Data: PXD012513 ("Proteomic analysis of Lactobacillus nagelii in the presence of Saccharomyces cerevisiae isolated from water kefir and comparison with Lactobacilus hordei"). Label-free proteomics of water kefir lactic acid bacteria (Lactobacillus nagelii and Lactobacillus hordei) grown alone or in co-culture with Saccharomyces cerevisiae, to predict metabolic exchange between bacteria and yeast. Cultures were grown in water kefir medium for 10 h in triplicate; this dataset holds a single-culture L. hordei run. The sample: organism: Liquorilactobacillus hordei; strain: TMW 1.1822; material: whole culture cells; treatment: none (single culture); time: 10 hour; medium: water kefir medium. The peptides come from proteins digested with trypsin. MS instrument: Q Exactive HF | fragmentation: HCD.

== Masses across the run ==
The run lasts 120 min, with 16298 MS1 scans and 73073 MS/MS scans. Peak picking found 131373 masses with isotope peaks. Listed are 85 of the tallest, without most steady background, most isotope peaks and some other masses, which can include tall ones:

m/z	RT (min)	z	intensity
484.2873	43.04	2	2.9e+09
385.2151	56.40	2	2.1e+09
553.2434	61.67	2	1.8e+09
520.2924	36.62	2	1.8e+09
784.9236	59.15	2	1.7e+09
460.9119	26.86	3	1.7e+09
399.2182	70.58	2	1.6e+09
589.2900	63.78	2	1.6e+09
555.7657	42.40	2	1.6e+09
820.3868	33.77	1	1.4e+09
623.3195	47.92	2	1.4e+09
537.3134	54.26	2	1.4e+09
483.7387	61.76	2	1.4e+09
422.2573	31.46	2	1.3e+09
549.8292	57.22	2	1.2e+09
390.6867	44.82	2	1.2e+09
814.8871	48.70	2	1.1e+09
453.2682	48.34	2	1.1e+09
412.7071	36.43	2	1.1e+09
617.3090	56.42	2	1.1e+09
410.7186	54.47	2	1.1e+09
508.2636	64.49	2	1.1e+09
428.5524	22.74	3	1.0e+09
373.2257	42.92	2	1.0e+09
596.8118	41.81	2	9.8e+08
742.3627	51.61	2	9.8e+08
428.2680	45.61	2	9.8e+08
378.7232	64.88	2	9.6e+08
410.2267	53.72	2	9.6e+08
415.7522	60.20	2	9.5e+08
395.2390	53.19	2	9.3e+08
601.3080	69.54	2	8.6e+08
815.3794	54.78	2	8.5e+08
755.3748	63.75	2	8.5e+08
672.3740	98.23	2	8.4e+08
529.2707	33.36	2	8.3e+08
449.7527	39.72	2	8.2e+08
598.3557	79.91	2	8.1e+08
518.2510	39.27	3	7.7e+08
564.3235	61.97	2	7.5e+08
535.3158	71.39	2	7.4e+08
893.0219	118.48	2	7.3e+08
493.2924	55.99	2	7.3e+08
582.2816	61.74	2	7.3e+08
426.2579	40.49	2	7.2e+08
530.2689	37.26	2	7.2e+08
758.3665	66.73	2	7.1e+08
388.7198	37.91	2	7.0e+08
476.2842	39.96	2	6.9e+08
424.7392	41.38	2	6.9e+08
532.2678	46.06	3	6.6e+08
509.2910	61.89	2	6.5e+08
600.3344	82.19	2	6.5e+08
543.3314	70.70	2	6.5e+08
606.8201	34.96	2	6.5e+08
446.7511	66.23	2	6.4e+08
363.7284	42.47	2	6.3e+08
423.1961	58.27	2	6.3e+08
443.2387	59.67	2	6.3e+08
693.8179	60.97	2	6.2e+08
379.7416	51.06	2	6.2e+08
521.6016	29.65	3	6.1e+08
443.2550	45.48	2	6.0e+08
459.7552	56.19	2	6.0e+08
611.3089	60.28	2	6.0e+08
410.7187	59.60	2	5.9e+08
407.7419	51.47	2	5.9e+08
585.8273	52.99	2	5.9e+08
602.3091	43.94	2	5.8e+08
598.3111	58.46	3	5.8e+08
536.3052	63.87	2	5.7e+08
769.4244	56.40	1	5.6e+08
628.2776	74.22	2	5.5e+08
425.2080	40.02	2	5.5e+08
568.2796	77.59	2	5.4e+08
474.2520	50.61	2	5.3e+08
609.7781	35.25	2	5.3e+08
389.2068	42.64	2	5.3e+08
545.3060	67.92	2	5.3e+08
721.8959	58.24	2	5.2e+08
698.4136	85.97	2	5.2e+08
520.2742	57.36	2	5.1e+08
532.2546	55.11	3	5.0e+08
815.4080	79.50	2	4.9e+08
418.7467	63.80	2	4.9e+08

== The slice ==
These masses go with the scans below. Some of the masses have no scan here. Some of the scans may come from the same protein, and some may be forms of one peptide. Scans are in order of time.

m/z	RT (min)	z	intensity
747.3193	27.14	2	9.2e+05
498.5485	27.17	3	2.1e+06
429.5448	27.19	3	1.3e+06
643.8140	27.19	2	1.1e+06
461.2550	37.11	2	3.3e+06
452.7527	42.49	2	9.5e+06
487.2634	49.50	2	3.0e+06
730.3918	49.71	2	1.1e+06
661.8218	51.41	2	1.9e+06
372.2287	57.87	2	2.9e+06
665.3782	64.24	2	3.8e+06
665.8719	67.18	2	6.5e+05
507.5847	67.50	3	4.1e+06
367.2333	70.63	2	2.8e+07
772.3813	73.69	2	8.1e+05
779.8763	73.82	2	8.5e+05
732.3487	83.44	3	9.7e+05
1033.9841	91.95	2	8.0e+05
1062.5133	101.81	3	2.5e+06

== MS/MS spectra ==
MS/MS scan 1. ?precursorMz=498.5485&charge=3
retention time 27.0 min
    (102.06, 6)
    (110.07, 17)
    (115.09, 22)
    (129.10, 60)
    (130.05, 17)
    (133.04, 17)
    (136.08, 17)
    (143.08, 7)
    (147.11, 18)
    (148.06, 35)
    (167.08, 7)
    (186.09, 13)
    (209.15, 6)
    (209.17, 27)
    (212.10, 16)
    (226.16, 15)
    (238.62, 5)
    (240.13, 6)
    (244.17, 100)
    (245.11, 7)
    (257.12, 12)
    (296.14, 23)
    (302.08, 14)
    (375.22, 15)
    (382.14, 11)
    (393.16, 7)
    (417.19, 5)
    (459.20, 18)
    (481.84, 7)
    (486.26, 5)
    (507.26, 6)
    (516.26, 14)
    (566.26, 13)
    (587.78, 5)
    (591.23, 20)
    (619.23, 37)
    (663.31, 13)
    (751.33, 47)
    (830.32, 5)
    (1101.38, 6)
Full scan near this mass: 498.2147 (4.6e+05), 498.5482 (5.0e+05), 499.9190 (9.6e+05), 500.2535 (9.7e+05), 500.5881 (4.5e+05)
ID: GTHYC(+57.02)PNC(+57.02)QKVE with an M+1 precursor [99%]
Peak identities:
  148.06 y1
  375.22 y3
  663.31 y5
  296.14 b3
  459.20 b4
  619.23 b5
  830.32 b7
  130.05 y1-H2O
  486.26 y4-NH3
  1101.38 b9-NH3
  591.23 a5
  417.19 int. C(+57.02)QK
  516.26 int. C(+57.02)QKV
  102.06 E immonium
  110.07 H immonium
  133.04 C(cam) immonium
  136.08 Y immonium

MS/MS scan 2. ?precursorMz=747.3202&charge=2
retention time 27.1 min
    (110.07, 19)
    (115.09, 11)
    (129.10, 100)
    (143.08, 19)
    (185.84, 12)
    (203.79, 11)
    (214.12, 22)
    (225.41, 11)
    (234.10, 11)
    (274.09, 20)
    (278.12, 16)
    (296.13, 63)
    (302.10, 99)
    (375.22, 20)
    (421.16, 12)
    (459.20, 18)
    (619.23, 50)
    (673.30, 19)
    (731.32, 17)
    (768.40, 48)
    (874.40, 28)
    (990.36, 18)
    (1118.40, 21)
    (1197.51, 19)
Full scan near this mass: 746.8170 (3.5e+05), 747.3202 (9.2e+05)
ID: GTHYC(+57.02)PNC(+57.02)QKVE with an M+1 precursor [99%]
Peak identities:
  375.22 y3
  874.40 y7
  1197.51 y9
  296.13 b3
  459.20 b4
  619.23 b5
  990.36 b8
  1118.40 b9
  673.30 b11^2
  278.12 b3-H2O
  421.16 int. YC(+57.02)P
  110.07 H immonium

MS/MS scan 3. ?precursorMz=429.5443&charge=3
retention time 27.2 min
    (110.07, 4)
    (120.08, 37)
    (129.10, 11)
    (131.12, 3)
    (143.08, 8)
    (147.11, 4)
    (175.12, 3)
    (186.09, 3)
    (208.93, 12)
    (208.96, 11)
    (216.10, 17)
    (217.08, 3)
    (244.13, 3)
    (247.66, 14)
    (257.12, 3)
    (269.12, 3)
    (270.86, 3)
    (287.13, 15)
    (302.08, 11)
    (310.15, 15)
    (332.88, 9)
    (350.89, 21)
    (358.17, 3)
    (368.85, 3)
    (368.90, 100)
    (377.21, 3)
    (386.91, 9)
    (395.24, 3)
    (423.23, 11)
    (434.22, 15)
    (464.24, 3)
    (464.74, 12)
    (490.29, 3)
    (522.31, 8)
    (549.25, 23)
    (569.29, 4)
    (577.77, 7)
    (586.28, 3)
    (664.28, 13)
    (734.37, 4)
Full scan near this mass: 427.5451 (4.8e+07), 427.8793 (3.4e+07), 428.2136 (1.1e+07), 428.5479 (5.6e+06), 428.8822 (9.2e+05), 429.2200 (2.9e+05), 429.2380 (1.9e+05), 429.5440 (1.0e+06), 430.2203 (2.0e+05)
ID: TAHLVTDN(+0.98)GETK [99%]
Peak identities:
  147.11 y1
  377.21 y3
  434.22 y4
  549.25 y5
  664.28 y6
  310.15 b3
  423.23 b4
  522.31 b5
  129.10 y1-H2O
  395.24 a4
  110.07 H immonium

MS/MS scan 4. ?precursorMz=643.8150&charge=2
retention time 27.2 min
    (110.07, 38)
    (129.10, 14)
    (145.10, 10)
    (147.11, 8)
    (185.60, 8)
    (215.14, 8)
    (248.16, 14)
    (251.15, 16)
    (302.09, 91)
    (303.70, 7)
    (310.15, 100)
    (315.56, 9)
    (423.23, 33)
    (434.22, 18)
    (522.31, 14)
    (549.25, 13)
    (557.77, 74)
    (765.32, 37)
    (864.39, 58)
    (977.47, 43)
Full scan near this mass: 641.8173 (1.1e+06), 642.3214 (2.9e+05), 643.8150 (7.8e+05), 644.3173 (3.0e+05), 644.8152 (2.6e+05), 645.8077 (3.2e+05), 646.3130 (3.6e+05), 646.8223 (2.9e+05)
The same neutral mass as scan 3, in a different charge state and at about the same time. Recurring here: that scan's b3, b4, b5, y1, y4 and y5.
ID: TAHLVTDN(+0.98)GETK [99%]
Peak identities:
  147.11 y1
  248.16 y2
  434.22 y4
  549.25 y5
  765.32 y7
  864.39 y8
  977.47 y9
  557.77 y10^2
  310.15 b3
  423.23 b4
  522.31 b5
  129.10 y1-H2O
  145.10 a2
  251.15 int. HL
  110.07 H immonium

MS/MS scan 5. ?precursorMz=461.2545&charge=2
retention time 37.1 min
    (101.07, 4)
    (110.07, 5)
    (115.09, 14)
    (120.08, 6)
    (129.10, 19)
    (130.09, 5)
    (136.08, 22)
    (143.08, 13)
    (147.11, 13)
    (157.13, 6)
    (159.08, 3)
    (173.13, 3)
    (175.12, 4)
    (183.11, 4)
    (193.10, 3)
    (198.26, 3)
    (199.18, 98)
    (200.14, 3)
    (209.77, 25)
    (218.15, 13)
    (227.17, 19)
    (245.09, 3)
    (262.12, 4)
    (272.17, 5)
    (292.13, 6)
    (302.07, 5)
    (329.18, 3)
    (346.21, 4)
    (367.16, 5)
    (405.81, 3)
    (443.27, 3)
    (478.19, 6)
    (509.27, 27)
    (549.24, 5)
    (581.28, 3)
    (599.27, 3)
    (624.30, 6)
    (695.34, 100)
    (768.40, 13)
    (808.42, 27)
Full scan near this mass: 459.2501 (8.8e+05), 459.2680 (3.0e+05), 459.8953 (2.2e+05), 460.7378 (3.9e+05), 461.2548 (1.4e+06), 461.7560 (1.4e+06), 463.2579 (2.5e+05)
ID: IIADYQAK [99%]
Peak identities:
  147.11 y1
  218.15 y2
  346.21 y3
  509.27 y4
  624.30 y5
  695.34 y6
  808.42 y7
  227.17 b2
  129.10 y1-H2O
  130.09 y1-NH3
  200.14 y2-H2O
  329.18 y3-NH3
  199.18 a2
  292.13 int. YQ
  478.19 int. ADYQ
  101.07 Q immonium
  136.08 Y immonium

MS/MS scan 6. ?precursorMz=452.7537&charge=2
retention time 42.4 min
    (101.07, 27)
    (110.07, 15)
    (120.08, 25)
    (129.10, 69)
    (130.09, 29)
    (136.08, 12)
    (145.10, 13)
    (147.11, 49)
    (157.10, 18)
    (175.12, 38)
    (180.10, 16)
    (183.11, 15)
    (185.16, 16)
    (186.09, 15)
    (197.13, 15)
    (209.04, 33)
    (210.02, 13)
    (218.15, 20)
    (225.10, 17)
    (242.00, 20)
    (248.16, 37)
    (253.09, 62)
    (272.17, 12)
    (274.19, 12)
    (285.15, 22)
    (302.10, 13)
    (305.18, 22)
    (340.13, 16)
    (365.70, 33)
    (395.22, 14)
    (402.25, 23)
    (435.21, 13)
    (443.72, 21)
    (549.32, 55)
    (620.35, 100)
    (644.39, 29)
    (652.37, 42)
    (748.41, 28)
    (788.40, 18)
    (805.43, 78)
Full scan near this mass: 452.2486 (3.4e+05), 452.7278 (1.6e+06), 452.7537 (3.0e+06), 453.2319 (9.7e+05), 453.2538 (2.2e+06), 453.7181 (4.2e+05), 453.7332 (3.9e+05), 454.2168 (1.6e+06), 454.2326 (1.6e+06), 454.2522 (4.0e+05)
ID: VGQAFQVR [99%]
Peak identities:
  175.12 y1
  274.19 y2
  402.25 y3
  549.32 y4
  620.35 y5
  748.41 y6
  805.43 y7
  157.10 b2
  285.15 b3
  788.40 y7-NH3
  129.10 a2
  186.09 int. GQ
  101.07 Q immonium
  120.08 F immonium

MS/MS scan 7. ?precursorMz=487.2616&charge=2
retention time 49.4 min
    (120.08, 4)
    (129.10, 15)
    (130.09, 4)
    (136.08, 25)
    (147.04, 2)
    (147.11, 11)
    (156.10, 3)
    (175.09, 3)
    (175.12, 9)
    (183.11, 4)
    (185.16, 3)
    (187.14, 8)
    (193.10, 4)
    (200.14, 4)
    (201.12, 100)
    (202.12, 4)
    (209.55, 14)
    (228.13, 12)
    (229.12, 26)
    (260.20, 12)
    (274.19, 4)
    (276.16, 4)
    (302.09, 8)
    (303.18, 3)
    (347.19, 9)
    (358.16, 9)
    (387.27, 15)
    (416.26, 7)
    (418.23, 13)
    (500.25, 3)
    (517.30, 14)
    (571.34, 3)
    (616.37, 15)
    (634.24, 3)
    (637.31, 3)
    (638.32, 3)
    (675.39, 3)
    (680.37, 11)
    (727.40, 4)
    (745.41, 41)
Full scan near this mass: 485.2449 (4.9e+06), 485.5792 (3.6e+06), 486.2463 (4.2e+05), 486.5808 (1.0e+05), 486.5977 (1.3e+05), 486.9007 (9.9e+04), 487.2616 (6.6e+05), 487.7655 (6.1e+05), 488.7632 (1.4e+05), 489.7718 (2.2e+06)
ID: DIEVVAAEK [99%]
Peak identities:
  147.11 y1
  276.16 y2
  347.19 y3
  418.23 y4
  517.30 y5
  616.37 y6
  745.41 y7
  229.12 b2
  358.16 b3
  129.10 y1-H2O
  130.09 y1-NH3
  727.40 y7-H2O
  201.12 a2
  202.12 a2 M+1

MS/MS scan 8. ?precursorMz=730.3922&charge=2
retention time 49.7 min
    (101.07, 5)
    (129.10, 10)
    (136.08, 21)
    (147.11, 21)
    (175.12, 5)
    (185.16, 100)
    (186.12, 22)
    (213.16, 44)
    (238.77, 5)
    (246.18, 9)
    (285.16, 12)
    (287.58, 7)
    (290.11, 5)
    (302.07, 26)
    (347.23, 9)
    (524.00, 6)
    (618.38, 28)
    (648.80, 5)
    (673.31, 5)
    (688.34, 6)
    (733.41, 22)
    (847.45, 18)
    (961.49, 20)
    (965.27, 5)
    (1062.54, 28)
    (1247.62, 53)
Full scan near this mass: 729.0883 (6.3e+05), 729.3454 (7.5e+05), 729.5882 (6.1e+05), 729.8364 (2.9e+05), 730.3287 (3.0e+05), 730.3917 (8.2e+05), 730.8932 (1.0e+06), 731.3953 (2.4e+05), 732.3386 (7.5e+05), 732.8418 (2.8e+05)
ID: VIGGATNNN(+0.98)GTLTVK [98%]
Peak identities:
  147.11 y1
  246.18 y2
  347.23 y3
  618.38 y6
  733.41 y7
  847.45 y8
  961.49 y9
  1062.54 y10
  1247.62 y13
  213.16 b2
  129.10 y1-H2O
  185.16 a2

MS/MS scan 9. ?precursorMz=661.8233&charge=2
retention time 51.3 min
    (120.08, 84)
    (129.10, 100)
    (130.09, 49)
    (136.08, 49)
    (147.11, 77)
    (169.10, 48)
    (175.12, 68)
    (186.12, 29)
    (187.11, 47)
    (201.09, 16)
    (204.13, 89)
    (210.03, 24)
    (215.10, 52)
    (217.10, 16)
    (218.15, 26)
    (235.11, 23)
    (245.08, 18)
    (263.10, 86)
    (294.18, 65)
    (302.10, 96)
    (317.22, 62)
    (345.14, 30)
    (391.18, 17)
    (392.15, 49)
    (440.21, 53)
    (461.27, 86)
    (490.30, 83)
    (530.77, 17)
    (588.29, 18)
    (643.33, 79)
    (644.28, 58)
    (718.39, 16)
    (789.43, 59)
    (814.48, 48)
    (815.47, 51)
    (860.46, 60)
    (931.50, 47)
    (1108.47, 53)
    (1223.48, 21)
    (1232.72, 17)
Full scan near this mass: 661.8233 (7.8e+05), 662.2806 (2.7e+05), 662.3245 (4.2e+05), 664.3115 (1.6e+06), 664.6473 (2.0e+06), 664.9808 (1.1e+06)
ID: FDEAAADKWAAK [99%]
Peak identities:
  147.11 y1
  218.15 y2
  718.39 y6
  789.43 y7
  860.46 y8
  931.50 y9
  530.77 y10^2
  588.29 y11^2
  263.10 b2
  392.15 b3
  129.10 y1-H2O
  130.09 y1-NH3
  235.11 a2
  120.08 F immonium

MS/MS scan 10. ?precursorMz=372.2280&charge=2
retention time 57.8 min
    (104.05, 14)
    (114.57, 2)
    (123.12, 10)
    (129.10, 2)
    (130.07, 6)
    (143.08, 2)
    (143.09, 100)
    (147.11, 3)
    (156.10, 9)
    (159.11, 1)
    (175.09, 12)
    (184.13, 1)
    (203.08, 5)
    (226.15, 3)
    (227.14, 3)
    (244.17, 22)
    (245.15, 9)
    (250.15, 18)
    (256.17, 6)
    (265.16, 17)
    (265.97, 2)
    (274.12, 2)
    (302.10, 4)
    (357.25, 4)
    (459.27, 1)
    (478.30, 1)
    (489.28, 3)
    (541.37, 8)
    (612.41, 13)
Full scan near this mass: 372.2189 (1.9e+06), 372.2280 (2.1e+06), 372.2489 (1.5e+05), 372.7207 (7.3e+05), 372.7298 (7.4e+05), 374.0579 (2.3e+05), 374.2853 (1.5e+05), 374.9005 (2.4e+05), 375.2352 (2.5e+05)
ID: MAALLPK [99%]
Peak identities:
  147.11 y1
  244.17 y2
  357.25 y3
  541.37 y5
  612.41 y6
  203.08 b2
  274.12 b3
  129.10 y1-H2O
  226.15 y2-H2O
  227.14 y2-NH3
  175.09 a2
  256.17 int. AAL
  104.05 M immonium

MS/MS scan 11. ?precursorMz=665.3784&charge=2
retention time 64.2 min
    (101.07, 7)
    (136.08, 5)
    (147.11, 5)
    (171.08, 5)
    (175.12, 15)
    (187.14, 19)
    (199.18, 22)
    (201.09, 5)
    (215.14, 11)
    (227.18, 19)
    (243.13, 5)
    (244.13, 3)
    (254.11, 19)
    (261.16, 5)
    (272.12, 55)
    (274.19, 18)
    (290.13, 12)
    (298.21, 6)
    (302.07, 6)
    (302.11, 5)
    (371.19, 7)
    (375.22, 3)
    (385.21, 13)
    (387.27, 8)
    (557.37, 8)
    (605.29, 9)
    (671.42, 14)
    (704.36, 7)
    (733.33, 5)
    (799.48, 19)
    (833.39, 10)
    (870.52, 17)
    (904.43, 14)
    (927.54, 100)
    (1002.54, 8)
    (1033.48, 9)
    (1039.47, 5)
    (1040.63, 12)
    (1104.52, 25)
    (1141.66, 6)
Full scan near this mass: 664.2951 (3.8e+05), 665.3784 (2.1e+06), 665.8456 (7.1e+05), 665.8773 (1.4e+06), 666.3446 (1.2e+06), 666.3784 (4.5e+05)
ID: STTIGAQNGLLVR [99%]
Peak identities:
  175.12 y1
  274.19 y2
  387.27 y3
  557.37 y5
  671.42 y6
  799.48 y7
  870.52 y8
  927.54 y9
  1040.63 y10
  1141.66 y11
  290.13 b3
  171.08 b2-H2O
  272.12 b3-H2O
  385.21 b4-H2O
  187.14 int. TI-CO
  215.14 int. TI
  101.07 Q immonium
Probably co-isolated: ILAEAEVSEDVR, 2+, precursor 665.84. Ions: b2 227.18, b3 298.21, y5 605.29, y6 704.36, y9 1033.48, y10 1104.52

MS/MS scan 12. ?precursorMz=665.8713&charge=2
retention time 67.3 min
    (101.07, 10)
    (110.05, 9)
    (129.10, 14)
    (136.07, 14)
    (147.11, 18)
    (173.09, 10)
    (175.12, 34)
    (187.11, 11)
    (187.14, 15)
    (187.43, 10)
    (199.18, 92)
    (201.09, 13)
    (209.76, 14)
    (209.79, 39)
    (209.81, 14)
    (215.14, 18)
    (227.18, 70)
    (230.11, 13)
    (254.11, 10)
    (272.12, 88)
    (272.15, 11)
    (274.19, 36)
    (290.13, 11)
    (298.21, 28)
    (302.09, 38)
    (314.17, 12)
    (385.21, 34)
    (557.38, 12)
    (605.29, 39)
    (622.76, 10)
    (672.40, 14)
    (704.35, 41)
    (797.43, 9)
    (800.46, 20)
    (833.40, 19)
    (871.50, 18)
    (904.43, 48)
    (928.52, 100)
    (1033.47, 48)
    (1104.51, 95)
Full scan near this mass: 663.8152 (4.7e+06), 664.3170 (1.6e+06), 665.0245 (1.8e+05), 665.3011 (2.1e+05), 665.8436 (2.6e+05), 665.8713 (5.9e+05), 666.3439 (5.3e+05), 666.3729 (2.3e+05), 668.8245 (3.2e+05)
Against scan 11, this peptide measures about 0.99 Da heavier. The peaks in common include scan 11's b3, y1, y2 and y5. Shifted by that mass: that scan's y6 to 672.40, y7 to 800.46, y8 to 871.50, y9 to 928.52.
ID: STTIGAQN(+0.98)GLLVR [98%]
Peak identities:
  175.12 y1
  274.19 y2
  557.38 y5
  672.40 y6
  800.46 y7
  871.50 y8
  928.52 y9
  290.13 b3
  272.12 b3-H2O
  385.21 b4-H2O
  101.07 Q immonium

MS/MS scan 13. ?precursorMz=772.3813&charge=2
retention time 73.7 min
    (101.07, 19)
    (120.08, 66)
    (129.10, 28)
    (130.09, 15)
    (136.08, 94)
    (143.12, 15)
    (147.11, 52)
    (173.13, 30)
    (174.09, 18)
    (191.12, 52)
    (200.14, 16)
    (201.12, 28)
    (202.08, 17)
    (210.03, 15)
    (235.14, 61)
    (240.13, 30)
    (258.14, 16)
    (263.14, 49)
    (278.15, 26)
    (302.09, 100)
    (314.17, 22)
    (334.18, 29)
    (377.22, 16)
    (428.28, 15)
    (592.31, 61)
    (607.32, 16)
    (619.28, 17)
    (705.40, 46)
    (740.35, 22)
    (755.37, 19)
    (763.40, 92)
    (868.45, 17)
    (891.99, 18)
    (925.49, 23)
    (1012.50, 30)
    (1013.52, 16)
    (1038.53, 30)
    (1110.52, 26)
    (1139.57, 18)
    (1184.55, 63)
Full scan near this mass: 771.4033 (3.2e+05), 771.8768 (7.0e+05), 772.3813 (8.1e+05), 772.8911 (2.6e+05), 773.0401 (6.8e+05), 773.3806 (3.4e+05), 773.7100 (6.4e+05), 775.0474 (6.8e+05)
ID: ISGTGDSGYLSQVMK with an M+1 precursor [99%]
Peak identities:
  147.11 y1
  278.15 y2
  377.22 y3
  592.31 y5
  705.40 y6
  868.45 y7
  925.49 y8
  1012.50 y9
  1184.55 y11
  201.12 b2
  258.14 b3
  129.10 y1-H2O
  130.09 y1-NH3
  1110.52 y10-NH3
  240.13 b3-H2O
  173.13 a2
  334.18 int. GYL
  101.07 Q immonium
  136.08 Y immonium

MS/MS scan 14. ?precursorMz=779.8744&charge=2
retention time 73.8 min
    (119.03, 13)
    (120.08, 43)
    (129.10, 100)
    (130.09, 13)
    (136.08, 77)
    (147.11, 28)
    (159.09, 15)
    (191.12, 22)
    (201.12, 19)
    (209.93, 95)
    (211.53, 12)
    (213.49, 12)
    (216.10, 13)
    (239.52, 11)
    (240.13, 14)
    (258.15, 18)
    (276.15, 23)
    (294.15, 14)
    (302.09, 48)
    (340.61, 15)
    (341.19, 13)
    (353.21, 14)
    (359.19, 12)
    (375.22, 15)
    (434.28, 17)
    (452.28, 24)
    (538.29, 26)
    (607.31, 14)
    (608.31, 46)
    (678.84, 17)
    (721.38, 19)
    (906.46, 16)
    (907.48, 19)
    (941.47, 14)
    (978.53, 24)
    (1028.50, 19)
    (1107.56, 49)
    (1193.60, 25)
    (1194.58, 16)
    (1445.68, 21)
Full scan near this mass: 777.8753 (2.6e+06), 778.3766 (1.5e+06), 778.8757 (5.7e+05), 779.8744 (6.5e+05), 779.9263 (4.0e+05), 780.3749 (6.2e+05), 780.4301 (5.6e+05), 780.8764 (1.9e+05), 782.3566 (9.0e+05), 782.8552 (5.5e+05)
ID: ISGTGDSGYLSQVM(+15.99)K [99%]
Peak identities:
  147.11 y1
  294.15 y2
  608.31 y5
  721.38 y6
  941.47 y8
  1028.50 y9
  1445.68 y14
  201.12 b2
  258.15 b3
  359.19 b4
  129.10 y1-H2O
  130.09 y1-NH3
  240.13 b3-H2O
  341.19 b4-H2O
  216.10 int. GTG
  136.08 Y immonium

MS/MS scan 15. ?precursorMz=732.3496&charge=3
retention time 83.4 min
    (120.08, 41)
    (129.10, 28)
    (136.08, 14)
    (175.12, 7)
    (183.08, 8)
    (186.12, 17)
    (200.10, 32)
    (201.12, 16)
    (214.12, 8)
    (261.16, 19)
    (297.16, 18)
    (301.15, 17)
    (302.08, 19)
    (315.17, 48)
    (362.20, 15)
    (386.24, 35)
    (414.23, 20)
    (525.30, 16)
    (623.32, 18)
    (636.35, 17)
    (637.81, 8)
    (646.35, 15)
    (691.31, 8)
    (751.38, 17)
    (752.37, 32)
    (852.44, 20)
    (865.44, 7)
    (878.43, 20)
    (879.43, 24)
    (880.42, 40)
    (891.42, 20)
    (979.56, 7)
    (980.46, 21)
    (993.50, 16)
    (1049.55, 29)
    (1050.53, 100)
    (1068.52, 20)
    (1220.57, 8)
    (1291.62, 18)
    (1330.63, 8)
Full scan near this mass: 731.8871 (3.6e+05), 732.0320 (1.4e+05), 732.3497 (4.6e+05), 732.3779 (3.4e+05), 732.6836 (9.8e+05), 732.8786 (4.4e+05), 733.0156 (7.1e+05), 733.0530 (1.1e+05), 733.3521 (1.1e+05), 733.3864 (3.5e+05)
ID: KLGPEPTETDFDLENFTNK [90%]
Peak identities:
  261.16 y2
  362.20 y3
  623.32 y5
  752.37 y6
  865.44 y7
  980.46 y8
  525.30 b5
  852.44 b8
  1068.52 b10
  1330.63 b12
  129.10 y1-H2O
  1050.53 b10-H2O
  120.08 F immonium

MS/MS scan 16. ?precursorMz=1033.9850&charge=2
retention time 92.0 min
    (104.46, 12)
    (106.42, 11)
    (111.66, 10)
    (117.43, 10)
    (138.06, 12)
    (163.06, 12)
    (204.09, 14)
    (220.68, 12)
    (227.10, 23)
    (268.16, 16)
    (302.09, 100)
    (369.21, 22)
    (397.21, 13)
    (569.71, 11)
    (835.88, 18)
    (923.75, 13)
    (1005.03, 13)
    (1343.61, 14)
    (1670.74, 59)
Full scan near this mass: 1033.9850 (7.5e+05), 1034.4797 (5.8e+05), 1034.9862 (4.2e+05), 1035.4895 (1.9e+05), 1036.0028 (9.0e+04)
ID: LGPEPTETDFDLENFTNK [60%]
Peak identities:
  1343.61 y11
  1670.74 y14
  835.88 y14^2
  268.16 b3
  397.21 b4
  369.21 a4

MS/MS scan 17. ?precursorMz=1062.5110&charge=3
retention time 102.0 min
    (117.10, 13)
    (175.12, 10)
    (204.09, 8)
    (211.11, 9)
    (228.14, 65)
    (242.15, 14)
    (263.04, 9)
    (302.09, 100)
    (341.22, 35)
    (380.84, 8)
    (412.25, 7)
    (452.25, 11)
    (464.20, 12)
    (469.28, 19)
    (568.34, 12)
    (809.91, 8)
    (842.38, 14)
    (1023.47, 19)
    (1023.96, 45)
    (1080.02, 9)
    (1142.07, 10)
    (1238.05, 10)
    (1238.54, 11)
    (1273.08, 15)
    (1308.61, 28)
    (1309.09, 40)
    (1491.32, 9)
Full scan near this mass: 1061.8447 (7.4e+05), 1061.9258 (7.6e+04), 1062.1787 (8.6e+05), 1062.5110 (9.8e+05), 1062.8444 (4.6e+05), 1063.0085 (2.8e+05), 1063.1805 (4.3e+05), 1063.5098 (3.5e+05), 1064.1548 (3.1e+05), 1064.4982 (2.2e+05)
ID: no confident match

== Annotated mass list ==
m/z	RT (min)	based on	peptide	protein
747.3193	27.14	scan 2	GTHYC(+57.02)PNC(+57.02)QKVE with an M+1 precursor	mutM
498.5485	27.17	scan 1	GTHYC(+57.02)PNC(+57.02)QKVE with an M+1 precursor	mutM
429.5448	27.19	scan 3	TAHLVTDN(+0.98)GETK	P-type Cu(+) transporter (A0A3S6QS64)
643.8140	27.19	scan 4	TAHLVTDN(+0.98)GETK	P-type Cu(+) transporter (A0A3S6QS64)
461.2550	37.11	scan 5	IIADYQAK	P-type Cu(+) transporter (A0A3S6QS64)
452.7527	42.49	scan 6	VGQAFQVR	P-type Cu(+) transporter (A0A3S6QS64)
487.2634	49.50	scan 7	DIEVVAAEK	P-type Cu(+) transporter (A0A3S6QS64)
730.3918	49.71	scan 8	VIGGATNNN(+0.98)GTLTVK	P-type Cu(+) transporter (A0A3S6QS64)
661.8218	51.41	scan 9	FDEAAADKWAAK	P-type Cu(+) transporter (A0A3S6QS64)
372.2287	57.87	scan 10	MAALLPK	P-type Cu(+) transporter (A0A3S6QS64)
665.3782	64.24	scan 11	STTIGAQNGLLVR	P-type Cu(+) transporter (A0A3S6QS64)
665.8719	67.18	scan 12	STTIGAQN(+0.98)GLLVR	P-type Cu(+) transporter (A0A3S6QS64)
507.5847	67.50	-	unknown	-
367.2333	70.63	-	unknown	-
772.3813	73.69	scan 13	ISGTGDSGYLSQVMK with an M+1 precursor	P-type Cu(+) transporter (A0A3S6QS64)
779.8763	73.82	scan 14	ISGTGDSGYLSQVM(+15.99)K	P-type Cu(+) transporter (A0A3S6QS64)
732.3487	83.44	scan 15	KLGPEPTETDFDLENFTNK	mutM
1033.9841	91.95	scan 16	LGPEPTETDFDLENFTNK (uncertain)	mutM, if the peptide is right
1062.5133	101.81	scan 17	unknown	-

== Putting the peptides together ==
- Scans 1, 2 and 15: 2 peptides of Formamidopyrimidine-DNA glycosylase (mutM, A0A3S6QQ75, Liquorilactobacillus hordei). These scans cover residues 132-150 and 264-275 of its 275 residues. Scan 16 may belong here too.
- Scans 3, 4, 5, 6, 7, 8, 9, 10, 11, 12, 13 and 14: 9 peptides of P-type Cu(+) transporter (BSQ49_12010, A0A3S6QS64, Liquorilactobacillus hordei). These scans cover residues 234-252, 261-268, 306-335, 408-420, 490-498, 531-542 and 618-625 of its 748 residues.